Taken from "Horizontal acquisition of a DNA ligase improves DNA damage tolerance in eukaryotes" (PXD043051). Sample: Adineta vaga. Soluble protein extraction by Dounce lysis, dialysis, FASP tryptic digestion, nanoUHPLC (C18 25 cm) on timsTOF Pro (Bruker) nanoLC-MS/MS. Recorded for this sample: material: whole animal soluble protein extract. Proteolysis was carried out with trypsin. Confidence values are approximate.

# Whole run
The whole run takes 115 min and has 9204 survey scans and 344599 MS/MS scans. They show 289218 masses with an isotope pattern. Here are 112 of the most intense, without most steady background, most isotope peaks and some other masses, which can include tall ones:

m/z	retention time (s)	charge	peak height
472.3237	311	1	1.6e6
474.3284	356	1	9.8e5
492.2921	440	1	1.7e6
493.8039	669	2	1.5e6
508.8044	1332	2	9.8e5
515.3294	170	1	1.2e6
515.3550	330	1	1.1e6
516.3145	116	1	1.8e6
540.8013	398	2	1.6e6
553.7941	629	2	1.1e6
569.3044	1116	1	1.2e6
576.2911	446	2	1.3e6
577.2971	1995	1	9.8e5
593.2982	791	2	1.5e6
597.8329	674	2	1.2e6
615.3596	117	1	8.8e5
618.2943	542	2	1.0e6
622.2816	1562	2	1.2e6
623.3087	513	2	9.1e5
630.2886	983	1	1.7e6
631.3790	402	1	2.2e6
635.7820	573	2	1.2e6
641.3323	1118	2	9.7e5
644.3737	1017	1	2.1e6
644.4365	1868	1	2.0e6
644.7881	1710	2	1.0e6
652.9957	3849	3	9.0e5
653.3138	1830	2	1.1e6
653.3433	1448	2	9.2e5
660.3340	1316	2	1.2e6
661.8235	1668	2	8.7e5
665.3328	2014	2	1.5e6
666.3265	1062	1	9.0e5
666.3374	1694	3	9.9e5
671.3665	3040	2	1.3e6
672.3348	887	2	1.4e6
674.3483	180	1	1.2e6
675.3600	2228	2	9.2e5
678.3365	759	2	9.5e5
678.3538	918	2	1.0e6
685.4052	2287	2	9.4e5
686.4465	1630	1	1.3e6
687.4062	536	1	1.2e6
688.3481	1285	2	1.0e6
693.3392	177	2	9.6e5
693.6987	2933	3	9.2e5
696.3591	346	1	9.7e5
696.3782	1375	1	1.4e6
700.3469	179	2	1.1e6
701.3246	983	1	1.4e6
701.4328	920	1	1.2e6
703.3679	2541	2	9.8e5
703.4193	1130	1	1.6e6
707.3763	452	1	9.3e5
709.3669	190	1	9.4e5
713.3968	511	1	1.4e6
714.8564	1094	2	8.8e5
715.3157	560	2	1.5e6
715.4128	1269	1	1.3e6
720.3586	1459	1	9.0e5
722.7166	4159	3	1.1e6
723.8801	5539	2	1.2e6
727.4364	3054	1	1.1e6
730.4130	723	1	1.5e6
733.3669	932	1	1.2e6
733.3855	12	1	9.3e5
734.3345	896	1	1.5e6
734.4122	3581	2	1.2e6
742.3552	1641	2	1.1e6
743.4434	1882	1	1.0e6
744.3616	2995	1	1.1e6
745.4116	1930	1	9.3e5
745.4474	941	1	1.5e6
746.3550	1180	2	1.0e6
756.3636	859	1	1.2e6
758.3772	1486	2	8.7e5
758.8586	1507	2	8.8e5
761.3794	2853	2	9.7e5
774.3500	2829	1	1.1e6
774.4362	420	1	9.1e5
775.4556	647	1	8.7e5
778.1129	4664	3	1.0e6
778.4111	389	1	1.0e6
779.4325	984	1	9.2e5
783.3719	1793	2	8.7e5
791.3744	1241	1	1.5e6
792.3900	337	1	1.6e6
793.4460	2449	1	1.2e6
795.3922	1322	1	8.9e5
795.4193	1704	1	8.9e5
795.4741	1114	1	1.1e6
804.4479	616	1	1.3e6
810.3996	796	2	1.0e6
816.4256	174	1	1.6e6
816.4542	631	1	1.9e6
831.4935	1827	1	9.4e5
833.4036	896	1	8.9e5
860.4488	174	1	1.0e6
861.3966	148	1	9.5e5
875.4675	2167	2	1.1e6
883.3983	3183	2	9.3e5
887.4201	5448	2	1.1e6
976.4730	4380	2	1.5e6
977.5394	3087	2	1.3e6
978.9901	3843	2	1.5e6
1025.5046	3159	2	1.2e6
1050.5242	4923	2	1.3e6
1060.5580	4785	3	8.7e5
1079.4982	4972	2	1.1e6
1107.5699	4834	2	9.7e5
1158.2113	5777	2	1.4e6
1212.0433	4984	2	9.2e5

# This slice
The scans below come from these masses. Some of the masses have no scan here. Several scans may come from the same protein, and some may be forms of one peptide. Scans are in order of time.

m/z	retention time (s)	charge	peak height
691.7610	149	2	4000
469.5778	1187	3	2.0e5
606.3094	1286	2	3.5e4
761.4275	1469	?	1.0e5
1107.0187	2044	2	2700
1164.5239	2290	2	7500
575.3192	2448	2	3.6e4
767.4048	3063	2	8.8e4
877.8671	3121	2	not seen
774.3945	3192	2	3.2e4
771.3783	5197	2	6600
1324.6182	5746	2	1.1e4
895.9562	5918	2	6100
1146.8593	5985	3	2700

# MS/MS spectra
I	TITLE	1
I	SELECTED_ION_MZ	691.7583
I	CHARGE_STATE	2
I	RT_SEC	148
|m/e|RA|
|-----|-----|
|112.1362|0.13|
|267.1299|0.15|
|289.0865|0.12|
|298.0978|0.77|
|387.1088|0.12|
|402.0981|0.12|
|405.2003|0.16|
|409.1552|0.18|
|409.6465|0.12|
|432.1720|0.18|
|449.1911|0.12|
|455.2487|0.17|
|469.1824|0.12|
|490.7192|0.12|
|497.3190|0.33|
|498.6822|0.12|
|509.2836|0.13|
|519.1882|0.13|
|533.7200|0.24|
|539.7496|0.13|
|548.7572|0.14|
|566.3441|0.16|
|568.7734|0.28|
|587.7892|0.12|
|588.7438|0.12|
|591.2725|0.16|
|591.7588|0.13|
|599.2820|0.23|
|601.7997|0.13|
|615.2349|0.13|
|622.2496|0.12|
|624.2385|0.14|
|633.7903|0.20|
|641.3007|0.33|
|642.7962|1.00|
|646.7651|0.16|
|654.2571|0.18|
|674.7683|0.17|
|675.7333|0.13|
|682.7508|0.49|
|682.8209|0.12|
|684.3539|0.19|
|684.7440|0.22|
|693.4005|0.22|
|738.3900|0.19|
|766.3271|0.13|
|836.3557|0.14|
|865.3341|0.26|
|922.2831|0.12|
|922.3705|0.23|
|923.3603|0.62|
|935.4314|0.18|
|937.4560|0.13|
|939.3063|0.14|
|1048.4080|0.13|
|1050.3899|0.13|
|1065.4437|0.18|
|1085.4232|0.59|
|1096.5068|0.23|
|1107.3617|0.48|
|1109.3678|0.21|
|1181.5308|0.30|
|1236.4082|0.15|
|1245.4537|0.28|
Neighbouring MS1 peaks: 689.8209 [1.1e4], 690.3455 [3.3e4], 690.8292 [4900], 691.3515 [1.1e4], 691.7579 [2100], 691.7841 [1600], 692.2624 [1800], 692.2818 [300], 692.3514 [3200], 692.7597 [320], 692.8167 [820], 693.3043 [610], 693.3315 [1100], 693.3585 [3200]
Assignments:
- y3+ +EEK, 405.20
- y5+ +GC(cam), 622.25
- y7+ +EN, 865.33
- y8+ +G, 922.37
- y9+ +Y, 1085.42
- y10+ +C(cam), 1245.45
- b2+ +HC(cam), 298.10
- b7++, 409.65
- b9+ +C(cam)E, 1107.36
- b10+ +E, 1236.41
- prec-H2O++, 682.75
Proposed peptides:
  HC(cam)YGENGC(cam)EEK (prob. 99%)
From: peptidylprolyl isomerase (EDS130_LOCUS20659, A0A814Q0F0, Adineta ricciae)

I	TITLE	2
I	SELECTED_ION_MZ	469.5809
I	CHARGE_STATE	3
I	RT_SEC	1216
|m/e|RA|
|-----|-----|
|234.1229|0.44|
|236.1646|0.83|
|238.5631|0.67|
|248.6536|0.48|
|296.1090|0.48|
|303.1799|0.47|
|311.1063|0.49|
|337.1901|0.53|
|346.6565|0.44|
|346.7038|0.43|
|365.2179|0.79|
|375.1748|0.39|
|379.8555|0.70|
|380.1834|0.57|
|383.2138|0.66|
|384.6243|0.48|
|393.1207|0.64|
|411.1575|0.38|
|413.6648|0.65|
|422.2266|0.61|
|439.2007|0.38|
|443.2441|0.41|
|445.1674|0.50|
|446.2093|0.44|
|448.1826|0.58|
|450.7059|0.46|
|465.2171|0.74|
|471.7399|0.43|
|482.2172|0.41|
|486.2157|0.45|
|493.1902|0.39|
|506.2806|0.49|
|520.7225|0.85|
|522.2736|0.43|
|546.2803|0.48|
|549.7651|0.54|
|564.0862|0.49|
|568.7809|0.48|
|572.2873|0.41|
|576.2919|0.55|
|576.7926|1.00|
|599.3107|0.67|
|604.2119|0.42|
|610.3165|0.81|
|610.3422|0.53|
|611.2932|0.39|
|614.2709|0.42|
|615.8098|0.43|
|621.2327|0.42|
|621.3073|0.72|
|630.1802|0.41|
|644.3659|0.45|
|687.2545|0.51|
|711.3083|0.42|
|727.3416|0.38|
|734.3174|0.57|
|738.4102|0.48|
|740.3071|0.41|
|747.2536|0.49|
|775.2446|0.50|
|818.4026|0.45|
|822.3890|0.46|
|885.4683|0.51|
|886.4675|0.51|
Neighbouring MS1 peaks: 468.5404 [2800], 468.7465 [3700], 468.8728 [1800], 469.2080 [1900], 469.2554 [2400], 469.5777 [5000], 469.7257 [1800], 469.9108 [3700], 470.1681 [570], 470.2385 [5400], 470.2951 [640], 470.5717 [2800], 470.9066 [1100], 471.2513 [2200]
Assignments: none made
Proposed peptides: no confident match

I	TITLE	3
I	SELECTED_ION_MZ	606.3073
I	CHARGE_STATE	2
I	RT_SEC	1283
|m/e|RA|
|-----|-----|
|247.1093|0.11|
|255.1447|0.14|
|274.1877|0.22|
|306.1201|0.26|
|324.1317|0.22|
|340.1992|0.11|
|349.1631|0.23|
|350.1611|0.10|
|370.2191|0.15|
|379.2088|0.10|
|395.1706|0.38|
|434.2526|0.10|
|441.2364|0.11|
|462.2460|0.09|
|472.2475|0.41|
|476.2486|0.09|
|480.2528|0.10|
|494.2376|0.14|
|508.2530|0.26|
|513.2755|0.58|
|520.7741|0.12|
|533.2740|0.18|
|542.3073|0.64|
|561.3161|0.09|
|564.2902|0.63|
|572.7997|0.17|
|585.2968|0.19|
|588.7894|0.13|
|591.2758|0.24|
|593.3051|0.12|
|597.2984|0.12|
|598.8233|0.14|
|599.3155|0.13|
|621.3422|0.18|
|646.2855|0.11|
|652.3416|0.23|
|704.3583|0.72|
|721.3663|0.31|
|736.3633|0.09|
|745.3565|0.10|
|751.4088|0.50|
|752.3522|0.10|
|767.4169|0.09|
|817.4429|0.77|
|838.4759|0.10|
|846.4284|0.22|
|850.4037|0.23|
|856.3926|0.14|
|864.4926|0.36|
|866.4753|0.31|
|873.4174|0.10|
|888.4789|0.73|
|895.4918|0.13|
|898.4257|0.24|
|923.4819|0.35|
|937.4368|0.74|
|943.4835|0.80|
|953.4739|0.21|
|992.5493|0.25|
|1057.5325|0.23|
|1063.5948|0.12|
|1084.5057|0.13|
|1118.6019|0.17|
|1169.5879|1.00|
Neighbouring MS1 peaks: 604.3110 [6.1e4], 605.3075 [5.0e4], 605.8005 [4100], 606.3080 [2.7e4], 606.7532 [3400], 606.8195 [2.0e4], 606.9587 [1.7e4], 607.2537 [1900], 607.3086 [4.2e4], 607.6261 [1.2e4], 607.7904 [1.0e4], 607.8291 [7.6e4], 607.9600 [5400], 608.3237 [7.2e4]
Assignments:
- y2+ +VR, 274.19
- y4+ +SD, 476.25
- y5+ +D, 591.28
- y6+ +I, 704.36
- y7+ +L, 817.44
- y8+ +A, 888.48
- y9++ +H, 513.28
- b3+ +GEH, 324.13
- b4+ +A, 395.17
- b5+ +L, 508.25
- b6+ +I, 621.34
- b7+ +D, 736.36
- b3-H2O+, 306.12
- prec-H2O++, 597.30
Proposed peptides:
  GEHALIDSDVR (prob. 99%)
From: peptidylprolyl isomerase (EDS130_LOCUS20659, A0A814Q0F0, Adineta ricciae)

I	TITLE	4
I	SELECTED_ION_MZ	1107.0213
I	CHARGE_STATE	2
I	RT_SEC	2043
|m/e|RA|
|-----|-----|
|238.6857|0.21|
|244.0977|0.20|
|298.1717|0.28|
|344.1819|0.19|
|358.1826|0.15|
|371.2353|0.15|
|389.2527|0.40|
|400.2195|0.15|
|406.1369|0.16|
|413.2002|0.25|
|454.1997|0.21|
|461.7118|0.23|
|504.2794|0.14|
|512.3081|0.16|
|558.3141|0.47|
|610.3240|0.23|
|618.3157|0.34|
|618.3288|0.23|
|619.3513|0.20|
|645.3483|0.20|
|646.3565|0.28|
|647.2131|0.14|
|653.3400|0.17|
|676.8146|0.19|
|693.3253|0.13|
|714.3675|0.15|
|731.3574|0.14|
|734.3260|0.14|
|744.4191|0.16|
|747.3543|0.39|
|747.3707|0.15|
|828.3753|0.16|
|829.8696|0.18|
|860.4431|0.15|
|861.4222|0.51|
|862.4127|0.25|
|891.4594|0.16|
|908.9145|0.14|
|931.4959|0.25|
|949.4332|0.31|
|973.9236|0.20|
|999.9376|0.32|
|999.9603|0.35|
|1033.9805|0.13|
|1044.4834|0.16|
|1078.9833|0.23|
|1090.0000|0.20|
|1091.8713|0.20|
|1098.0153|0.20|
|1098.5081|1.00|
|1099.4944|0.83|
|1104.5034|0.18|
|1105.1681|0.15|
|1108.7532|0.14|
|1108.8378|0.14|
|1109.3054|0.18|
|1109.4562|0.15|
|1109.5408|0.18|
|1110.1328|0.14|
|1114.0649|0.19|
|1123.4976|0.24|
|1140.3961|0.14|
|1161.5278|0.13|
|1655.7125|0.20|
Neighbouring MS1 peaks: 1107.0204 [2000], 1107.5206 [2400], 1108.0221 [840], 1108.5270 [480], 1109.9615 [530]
Assignments: none made
Proposed peptides: not identified

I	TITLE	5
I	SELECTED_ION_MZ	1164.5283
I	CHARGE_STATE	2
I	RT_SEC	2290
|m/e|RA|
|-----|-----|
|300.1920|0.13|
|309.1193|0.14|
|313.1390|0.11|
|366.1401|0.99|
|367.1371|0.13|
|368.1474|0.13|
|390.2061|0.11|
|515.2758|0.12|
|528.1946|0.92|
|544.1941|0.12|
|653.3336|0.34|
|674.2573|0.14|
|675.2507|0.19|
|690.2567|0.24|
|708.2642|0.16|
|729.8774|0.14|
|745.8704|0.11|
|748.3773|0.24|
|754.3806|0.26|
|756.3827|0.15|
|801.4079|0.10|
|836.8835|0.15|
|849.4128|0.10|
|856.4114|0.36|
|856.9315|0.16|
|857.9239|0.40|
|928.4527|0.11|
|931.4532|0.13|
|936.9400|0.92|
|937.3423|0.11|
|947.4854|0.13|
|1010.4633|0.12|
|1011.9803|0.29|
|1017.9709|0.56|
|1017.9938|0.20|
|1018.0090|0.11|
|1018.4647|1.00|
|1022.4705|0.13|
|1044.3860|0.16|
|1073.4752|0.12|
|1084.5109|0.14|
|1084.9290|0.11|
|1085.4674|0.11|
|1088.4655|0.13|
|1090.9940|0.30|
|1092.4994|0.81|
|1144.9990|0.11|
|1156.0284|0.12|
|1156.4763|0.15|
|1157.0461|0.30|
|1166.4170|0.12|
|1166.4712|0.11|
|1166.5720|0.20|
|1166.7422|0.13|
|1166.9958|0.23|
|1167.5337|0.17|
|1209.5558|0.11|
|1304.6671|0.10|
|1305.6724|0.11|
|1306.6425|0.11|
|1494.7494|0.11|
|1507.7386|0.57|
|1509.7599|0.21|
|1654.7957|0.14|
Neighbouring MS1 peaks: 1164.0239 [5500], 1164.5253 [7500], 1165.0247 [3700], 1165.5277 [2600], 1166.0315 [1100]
Assignments: none made
Proposed peptides: no reliable match

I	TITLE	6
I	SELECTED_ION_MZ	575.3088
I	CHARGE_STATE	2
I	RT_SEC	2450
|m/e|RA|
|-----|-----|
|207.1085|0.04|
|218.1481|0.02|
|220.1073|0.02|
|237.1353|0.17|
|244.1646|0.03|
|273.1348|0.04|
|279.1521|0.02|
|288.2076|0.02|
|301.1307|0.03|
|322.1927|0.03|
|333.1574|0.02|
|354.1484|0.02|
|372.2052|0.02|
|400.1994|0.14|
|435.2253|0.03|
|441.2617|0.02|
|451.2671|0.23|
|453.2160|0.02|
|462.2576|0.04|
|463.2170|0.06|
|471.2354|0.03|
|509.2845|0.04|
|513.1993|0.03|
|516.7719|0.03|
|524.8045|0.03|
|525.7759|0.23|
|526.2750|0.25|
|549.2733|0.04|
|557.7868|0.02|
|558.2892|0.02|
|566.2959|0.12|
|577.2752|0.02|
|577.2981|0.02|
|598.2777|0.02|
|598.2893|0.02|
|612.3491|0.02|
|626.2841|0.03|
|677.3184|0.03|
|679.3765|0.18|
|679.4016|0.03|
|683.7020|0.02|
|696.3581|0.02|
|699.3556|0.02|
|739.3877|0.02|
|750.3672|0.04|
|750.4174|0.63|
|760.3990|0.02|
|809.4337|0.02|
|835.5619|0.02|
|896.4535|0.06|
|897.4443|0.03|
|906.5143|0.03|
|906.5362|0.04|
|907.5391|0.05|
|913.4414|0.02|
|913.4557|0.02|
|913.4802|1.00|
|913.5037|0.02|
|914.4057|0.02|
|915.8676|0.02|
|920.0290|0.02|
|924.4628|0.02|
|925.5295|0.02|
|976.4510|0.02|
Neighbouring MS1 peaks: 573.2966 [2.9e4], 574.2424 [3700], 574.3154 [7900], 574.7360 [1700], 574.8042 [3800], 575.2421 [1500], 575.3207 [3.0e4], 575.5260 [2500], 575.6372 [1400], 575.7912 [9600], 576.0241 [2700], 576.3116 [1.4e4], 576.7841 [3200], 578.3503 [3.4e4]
Assignments:
- y2+ +LR, 288.21
- y3+ +Y, 451.27
- y4+ +D, 566.30
- y5+ +L, 679.38
- y6+ +A, 750.42
- y7+ +Y, 913.48
- y8++ +H, 525.78
- b2+ +VH, 237.14
- b3+ +Y, 400.20
- b4+ +A, 471.24
- b6+ +LD, 699.36
- y4-NH3+, 549.27
- y7-NH3+, 896.45
- y8-H2O++, 516.77
- a3+, 372.21
- int. HY-CO, 273.13
- int. HY, 301.13
- int. YALD, 463.22
- y8++ M+1, 526.28
Proposed peptides:
  VHYALDYLR (prob. 99%)
From: Cyanophycinase (BJG266_LOCUS17810, A0A814J977, Adineta steineri)

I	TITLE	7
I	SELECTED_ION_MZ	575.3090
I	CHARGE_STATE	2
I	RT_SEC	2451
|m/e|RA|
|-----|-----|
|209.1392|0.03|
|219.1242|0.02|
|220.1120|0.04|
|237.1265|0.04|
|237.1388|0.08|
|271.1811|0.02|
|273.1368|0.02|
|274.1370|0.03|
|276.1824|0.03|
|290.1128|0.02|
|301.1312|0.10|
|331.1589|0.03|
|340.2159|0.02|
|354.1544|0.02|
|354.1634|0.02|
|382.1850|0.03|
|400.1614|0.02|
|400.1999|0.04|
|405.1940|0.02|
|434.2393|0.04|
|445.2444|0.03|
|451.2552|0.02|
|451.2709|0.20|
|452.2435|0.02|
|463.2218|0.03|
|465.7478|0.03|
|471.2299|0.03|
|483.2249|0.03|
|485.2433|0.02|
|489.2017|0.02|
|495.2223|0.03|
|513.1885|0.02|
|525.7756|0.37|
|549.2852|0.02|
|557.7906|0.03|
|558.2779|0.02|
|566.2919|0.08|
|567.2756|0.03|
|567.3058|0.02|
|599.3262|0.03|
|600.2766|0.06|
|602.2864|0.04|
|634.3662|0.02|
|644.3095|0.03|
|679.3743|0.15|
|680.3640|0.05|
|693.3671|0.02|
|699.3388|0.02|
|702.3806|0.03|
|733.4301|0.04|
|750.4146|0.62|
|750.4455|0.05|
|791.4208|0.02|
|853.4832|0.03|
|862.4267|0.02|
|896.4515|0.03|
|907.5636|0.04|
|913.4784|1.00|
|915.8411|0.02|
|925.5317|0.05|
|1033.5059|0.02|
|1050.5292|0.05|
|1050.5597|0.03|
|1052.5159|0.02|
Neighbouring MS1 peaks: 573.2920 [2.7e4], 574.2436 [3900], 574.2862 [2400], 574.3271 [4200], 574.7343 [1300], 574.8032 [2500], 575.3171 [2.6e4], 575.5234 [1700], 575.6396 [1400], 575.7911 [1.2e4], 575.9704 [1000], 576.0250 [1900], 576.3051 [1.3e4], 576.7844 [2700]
Same precursor as scan 6 and at about the same time. The peaks in common include scan 6's b4+, b6+, y3+, y4+, y5+, y6+, y7+ and y8++.
Assignments:
- y3+ +YLR, 451.27
- y4+ +D, 566.29
- y5+ +L, 679.37
- y6+ +A, 750.41
- y7+ +Y, 913.48
- y8+ +H, 1050.53
- y8++, 525.78
- b2+ +VH, 237.14
- b3+ +Y, 400.20
- b4+ +A, 471.23
- b6+ +LD, 699.34
- y2-NH3+, 271.18
- y3-NH3+, 434.24
- y7-NH3+, 896.45
- y8-NH3+, 1033.51
- b2-H2O+, 219.12
- b3-H2O+, 382.19
- a2+, 209.14
- int. HY-CO, 273.14
- int. HY, 301.13
- int. YALD, 463.22
Proposed peptides:
  VHYALDYLR (prob. 99%)
From: Cyanophycinase (BJG266_LOCUS17810, A0A814J977, Adineta steineri)

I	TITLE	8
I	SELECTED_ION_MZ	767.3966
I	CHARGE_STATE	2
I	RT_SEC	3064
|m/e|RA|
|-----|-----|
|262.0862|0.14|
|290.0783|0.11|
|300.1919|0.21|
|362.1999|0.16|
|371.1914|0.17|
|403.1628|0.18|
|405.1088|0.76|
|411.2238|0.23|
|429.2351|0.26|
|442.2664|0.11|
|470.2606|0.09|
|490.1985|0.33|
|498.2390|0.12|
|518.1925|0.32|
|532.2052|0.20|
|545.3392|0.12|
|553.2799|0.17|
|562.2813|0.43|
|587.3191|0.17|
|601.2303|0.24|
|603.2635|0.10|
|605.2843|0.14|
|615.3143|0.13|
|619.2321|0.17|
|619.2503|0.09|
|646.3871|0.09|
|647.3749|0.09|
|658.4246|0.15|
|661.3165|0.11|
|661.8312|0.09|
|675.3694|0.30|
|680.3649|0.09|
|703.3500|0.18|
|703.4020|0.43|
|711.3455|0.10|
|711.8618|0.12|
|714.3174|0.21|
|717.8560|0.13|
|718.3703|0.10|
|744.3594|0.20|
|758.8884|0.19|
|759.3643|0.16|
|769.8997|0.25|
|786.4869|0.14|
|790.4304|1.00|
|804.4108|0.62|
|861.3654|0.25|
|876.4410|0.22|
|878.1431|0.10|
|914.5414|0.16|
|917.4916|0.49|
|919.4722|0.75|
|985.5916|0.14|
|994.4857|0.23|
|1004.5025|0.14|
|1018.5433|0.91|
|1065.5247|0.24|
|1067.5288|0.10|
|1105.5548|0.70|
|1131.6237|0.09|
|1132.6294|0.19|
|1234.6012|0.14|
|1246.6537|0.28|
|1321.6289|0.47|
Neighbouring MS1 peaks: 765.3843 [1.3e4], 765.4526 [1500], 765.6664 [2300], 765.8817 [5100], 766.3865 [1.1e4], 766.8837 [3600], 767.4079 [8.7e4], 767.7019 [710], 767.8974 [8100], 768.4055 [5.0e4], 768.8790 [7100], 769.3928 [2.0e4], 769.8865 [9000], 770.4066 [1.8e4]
Assignments:
- y7+, 703.40
- y8+ +S, 790.43
- y9+ +E, 919.47
- y10+ +W, 1105.55
- y10++, 553.28
- y11+ +E, 1234.60
- y12+ +S, 1321.63
- y12++, 661.32
- y13++ +I, 717.86
- b3+ +VIS, 300.19
- b4+ +E, 429.24
- b5+ +W, 615.31
- b6+ +E, 744.36
- b4-H2O+, 411.22
- a5+, 587.32
- prec-NH3++, 758.89
- int. SEW, 403.16
- int. SEWE, 532.21
Proposed peptides:
  VISEWESGSELVAK (prob. 99%)
From: Phosphoserine phosphatase (EDS130_LOCUS8699, A0A814BS19, Adineta ricciae)
Probably mixed in: C(cam)EDITIELEASQK, charge 2, m/z 768.37; its peaks: b2+ 290.08, b3+ 405.11, b4+ 518.19, y5+ 562.28, y6+ 675.37, y7+ 804.41, b7+ 861.37, y8+ 917.49, y9+ 1018.54, y10+ 1131.62, y11+ 1246.65

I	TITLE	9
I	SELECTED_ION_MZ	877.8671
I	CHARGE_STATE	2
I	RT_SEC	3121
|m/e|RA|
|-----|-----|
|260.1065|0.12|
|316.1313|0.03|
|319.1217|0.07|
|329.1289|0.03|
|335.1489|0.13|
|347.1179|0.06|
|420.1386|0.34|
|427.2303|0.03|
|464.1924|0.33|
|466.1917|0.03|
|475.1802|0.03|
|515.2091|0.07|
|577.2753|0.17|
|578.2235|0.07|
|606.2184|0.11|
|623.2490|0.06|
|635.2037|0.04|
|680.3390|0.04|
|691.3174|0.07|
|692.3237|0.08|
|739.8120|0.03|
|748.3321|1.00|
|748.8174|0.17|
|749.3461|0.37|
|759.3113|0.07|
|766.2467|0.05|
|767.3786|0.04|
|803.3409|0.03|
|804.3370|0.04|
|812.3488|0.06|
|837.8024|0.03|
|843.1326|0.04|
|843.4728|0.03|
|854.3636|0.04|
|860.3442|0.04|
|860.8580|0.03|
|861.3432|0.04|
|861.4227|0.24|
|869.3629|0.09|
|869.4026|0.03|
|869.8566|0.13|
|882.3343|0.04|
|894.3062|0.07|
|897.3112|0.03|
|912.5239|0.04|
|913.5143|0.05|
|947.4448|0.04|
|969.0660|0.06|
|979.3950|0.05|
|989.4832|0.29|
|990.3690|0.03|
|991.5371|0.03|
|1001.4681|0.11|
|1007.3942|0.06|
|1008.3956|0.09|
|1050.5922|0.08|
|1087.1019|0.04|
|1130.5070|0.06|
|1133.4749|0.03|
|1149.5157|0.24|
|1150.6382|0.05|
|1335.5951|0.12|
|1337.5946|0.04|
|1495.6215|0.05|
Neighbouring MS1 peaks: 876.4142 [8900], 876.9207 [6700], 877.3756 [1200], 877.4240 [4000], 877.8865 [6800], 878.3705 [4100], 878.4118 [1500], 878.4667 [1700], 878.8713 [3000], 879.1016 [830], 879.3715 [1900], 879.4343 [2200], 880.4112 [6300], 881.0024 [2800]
Assignments:
- y2+ +C(cam)R, 335.15
- y3+ +E, 464.19
- y4+ +I, 577.28
- y5+ +N, 691.32
- y6+ +G, 748.33
- y7+ +L, 861.42
- y8+ +Q, 989.48
- y9+ +C(cam), 1149.52
- y10+ +W, 1335.60
- y11+ +C(cam), 1495.62
- y12++ +Q, 812.35
- b2+ +MQ, 260.11
- b3+ +C(cam), 420.14
- b4+ +W, 606.22
- b5+ +C(cam), 766.25
- b6+ +Q, 894.31
- b7+ +L, 1007.39
- y11-NH3++, 739.81
- y12-H2O++, 803.34
- b7-NH3+, 990.37
- a4+, 578.22
- a7+, 979.40
- prec-NH3++, 869.36
- int. C(cam)W-CO, 319.12
- int. C(cam)W, 347.12
- int. QC(cam)WC(cam), 635.20
Proposed peptides:
  MQC(cam)WC(cam)QLGNIEC(cam)R (prob. 99%)
From: VWFC domain-containing protein (EDS130_LOCUS12278, A0A814D7C2, Adineta ricciae)

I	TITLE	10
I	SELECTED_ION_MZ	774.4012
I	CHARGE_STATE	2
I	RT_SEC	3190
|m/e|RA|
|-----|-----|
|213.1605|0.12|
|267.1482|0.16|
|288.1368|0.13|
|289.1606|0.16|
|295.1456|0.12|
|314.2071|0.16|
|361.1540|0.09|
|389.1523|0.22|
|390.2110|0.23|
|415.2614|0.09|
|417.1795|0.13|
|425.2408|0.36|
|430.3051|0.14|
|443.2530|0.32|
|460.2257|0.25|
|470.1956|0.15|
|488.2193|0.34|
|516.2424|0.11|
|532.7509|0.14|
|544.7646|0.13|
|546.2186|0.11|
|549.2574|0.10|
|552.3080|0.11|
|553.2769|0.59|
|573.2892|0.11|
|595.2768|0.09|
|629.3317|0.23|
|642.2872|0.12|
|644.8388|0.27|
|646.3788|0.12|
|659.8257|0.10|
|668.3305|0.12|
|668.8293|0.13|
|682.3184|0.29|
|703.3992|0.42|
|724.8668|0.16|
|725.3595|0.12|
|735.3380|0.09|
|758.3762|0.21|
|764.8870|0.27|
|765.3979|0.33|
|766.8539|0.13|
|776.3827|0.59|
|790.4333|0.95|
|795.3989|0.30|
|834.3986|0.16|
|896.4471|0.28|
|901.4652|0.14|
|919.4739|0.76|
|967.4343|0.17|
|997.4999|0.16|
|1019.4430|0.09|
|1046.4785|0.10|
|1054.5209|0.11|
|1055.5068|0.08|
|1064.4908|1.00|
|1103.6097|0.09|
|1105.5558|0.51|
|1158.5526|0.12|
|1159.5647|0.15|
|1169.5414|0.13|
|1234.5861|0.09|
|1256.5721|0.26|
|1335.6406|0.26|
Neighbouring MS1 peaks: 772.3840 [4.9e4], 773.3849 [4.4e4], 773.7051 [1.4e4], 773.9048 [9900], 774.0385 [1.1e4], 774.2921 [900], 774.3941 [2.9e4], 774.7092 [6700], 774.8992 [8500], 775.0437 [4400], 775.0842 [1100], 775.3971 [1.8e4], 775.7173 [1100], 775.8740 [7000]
Assignments: none made
Proposed peptides: no peptide assigned

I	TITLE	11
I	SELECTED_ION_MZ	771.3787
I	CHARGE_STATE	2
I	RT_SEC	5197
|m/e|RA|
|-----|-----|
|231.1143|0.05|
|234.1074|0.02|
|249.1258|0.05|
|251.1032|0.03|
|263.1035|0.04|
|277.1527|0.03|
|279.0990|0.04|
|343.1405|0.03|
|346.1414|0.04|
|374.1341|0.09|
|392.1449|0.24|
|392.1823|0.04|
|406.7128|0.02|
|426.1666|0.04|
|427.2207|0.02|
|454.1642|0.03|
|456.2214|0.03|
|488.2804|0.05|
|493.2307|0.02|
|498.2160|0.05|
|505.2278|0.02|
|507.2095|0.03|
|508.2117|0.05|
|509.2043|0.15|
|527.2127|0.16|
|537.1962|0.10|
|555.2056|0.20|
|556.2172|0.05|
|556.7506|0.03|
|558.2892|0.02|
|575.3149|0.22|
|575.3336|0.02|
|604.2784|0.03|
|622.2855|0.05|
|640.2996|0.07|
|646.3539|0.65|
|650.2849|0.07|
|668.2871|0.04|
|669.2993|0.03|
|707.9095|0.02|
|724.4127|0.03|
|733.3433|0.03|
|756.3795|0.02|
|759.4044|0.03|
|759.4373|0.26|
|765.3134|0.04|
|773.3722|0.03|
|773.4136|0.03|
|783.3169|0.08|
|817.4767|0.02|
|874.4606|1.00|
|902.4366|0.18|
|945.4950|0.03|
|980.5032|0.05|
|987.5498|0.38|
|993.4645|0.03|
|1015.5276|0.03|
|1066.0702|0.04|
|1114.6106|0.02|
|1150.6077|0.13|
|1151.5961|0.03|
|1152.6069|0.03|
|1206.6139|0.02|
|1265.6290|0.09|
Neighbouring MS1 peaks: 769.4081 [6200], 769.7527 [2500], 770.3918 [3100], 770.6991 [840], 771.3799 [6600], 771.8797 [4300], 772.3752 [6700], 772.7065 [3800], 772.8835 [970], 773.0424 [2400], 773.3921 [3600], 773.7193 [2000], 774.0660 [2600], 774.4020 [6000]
Assignments:
- y4+, 488.28
- y5+ +S, 575.31
- y6+ +A, 646.35
- y7+ +I, 759.44
- y8+ +D, 874.46
- y9+ +I, 987.55
- y10+ +Y, 1150.61
- y11+ +D, 1265.63
- b3+ +EFD, 392.14
- b4+ +Y, 555.21
- b5+ +I, 668.29
- b6+ +D, 783.32
- y5-NH3+, 558.29
- b3-H2O+, 374.13
- b4-H2O+, 537.20
- b5-H2O+, 650.28
- b6-H2O+, 765.31
- a2+, 249.13
- a4+, 527.21
- a5+, 640.30
- int. DY-CO, 251.10
- int. FD, 263.10
- int. YI, 277.15
- int. DY, 279.10
- int. DYI, 392.18
- int. FDY, 426.17
- int. DYID, 507.21
Proposed peptides:
  EFDYIDIASELAR (prob. 99%)
From: Sacsin/Nov domain-containing protein (EDS130_LOCUS3437, A0A813QU68, Adineta ricciae)

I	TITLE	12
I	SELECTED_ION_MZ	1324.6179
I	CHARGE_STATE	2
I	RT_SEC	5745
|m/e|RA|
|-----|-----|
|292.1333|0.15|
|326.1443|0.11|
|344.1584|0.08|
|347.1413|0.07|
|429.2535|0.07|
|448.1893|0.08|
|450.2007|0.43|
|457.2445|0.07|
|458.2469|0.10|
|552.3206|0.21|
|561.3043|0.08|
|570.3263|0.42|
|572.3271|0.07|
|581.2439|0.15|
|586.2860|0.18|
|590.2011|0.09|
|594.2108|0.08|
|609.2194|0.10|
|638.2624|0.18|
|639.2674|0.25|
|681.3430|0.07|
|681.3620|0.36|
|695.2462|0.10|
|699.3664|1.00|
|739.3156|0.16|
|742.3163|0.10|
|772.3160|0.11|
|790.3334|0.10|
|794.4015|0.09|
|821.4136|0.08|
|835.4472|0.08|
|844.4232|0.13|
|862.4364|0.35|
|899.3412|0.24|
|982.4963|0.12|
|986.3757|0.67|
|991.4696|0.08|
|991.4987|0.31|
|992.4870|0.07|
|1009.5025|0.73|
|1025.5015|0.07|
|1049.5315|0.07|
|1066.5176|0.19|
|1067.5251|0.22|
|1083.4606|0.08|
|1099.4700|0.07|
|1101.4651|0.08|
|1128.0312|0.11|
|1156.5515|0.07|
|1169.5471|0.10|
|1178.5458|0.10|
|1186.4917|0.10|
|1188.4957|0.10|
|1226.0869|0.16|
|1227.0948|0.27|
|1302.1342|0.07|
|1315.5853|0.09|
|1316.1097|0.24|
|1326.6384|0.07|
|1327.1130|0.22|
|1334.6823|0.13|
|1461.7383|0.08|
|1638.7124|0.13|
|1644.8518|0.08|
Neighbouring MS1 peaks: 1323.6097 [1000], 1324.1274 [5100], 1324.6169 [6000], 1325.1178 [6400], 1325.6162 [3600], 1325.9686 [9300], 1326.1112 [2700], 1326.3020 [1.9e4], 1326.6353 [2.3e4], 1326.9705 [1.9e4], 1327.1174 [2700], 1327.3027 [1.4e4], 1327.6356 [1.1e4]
Assignments: none made
Proposed peptides: unidentified

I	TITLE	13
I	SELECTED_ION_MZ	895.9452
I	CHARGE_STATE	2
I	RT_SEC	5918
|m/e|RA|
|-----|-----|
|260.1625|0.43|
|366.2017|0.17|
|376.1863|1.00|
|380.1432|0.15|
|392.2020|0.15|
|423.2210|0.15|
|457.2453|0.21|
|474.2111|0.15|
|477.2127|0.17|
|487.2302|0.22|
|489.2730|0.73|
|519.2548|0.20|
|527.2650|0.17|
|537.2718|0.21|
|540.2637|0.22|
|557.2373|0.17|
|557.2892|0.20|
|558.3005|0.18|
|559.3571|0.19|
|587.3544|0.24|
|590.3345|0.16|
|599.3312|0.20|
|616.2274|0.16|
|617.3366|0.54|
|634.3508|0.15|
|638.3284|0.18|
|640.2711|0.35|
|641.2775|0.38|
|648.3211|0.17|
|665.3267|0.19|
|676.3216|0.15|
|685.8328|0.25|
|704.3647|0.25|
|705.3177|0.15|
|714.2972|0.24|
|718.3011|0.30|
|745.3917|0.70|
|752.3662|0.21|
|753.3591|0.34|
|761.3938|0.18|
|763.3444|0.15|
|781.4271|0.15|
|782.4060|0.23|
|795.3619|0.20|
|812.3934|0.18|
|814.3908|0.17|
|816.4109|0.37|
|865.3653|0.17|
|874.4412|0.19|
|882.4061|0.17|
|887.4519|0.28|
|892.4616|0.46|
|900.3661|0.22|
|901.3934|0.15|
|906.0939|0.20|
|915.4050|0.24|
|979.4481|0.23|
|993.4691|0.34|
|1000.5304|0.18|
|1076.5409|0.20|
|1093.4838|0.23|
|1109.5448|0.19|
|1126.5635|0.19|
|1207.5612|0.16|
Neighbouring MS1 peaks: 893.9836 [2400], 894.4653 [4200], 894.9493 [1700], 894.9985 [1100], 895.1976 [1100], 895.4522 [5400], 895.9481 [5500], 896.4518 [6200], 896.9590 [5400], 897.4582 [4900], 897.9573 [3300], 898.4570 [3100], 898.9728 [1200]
Assignments:
- y2+ +LQ, 260.16
- y3+ +Y, 423.22
- y4+ +N, 537.27
- y5+ +Q, 665.33
- y6+ +F, 812.39
- b3+ +DLF, 376.19
- b4+ +L, 489.27
- b5+ +Q, 617.34
- b6+ +Q, 745.39
- b7+ +F, 892.46
- b9+ +SF, 1126.56
- y4-H2O+, 519.25
- y6-NH3+, 795.36
- y7-NH3+, 882.41
- b5-H2O+, 599.33
- b7-H2O+, 874.44
- b9-NH3+, 1109.54
- int. SFQN, 477.21
Proposed peptides:
  DLFLQQFSFQNYLQ (prob. 99%)
From: Sacsin/Nov domain-containing protein (EDS130_LOCUS3437, A0A813QU68, Adineta ricciae)

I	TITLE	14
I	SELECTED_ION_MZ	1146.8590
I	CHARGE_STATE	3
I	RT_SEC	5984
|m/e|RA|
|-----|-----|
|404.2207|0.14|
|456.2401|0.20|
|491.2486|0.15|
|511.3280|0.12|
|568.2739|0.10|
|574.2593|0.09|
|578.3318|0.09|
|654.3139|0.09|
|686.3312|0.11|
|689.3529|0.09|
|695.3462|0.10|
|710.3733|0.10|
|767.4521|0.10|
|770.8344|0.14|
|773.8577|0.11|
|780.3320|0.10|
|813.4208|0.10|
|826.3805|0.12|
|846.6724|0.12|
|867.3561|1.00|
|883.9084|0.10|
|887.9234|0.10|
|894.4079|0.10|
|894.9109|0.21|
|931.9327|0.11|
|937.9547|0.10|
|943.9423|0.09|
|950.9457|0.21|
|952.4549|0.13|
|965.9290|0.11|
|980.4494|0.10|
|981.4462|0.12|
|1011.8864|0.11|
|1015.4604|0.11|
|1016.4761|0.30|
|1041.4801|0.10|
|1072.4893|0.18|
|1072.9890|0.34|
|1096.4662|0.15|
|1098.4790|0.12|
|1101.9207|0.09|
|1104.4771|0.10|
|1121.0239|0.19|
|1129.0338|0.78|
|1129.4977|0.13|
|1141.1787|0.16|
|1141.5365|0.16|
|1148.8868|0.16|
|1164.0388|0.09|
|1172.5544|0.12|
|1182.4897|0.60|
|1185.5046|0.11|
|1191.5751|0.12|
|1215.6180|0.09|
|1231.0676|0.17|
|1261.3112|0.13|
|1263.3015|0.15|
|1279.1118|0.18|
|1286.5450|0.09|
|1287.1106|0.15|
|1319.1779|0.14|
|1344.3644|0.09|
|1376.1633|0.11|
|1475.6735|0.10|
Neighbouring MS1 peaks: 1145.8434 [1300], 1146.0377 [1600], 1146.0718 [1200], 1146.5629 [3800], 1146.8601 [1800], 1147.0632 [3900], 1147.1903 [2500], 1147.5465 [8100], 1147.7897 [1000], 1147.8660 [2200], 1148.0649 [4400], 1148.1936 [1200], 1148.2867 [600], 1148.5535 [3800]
Assignments:
- y14++, 826.38
- y15++ +H, 894.91
- y25++, 1475.67
- b16++, 894.41
- b18++ +QN, 1015.46
- b19++ +D, 1072.99
- y16-H2O++, 965.93
- y20-NH3++, 1231.07
- b11-NH3+, 1072.49
- prec-NH3+++, 1141.18
Proposed peptides:
  (ac)-ASNSSIGTSNKC(cam)LKC(cam)HQNDVDNNSPLFC(cam)TK (prob. 35%)
  KSVQTYLDDDEDNNHDLISINMMEQAVTTV (prob. 5%)
The fragments do not clearly separate these candidates.
From: Uncharacterized protein (OKA104_LOCUS40920, A0A820BDK7, Adineta steineri), if the peptide is right

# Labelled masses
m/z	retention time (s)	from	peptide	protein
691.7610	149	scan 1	HC(cam)YGENGC(cam)EEK	peptidylprolyl isomerase (A0A814Q0F0)
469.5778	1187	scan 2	unassigned	-
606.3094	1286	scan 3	GEHALIDSDVR	peptidylprolyl isomerase (A0A814Q0F0)
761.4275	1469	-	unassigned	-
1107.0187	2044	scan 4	unassigned	-
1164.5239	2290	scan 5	unassigned	-
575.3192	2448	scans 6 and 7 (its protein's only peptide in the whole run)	VHYALDYLR	Cyanophycinase (A0A814J977) (rests on one peptide)
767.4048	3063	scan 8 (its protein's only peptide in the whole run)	VISEWESGSELVAK	Phosphoserine phosphatase (A0A814BS19) (rests on one peptide)
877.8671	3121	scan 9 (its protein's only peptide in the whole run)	MQC(cam)WC(cam)QLGNIEC(cam)R	VWFC domain-containing protein (A0A814D7C2) (rests on one peptide)
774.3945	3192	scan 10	unassigned	-
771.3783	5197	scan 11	EFDYIDIASELAR	Sacsin/Nov domain-containing protein (A0A813QU68)
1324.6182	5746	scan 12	unassigned	-
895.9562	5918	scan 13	DLFLQQFSFQNYLQ	Sacsin/Nov domain-containing protein (A0A813QU68)
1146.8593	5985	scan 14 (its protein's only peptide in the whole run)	(ac)-ASNSSIGTSNKC(cam)LKC(cam)HQNDVDNNSPLFC(cam)TK (only a guess)	Uncharacterized protein (A0A820BDK7), if the peptide is right (rests on one peptide)

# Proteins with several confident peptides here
- Scans 1 and 3: 2 peptides of peptidylprolyl isomerase (EDS130_LOCUS20659, A0A814Q0F0, Adineta ricciae). These scans cover residues 249-270 of its 645 residues.
- Scans 11 and 13: 2 peptides of Sacsin/Nov domain-containing protein (EDS130_LOCUS3437, A0A813QU68, Adineta ricciae). These scans cover residues 1385-1397 and 1661-1674 of its 1675 residues.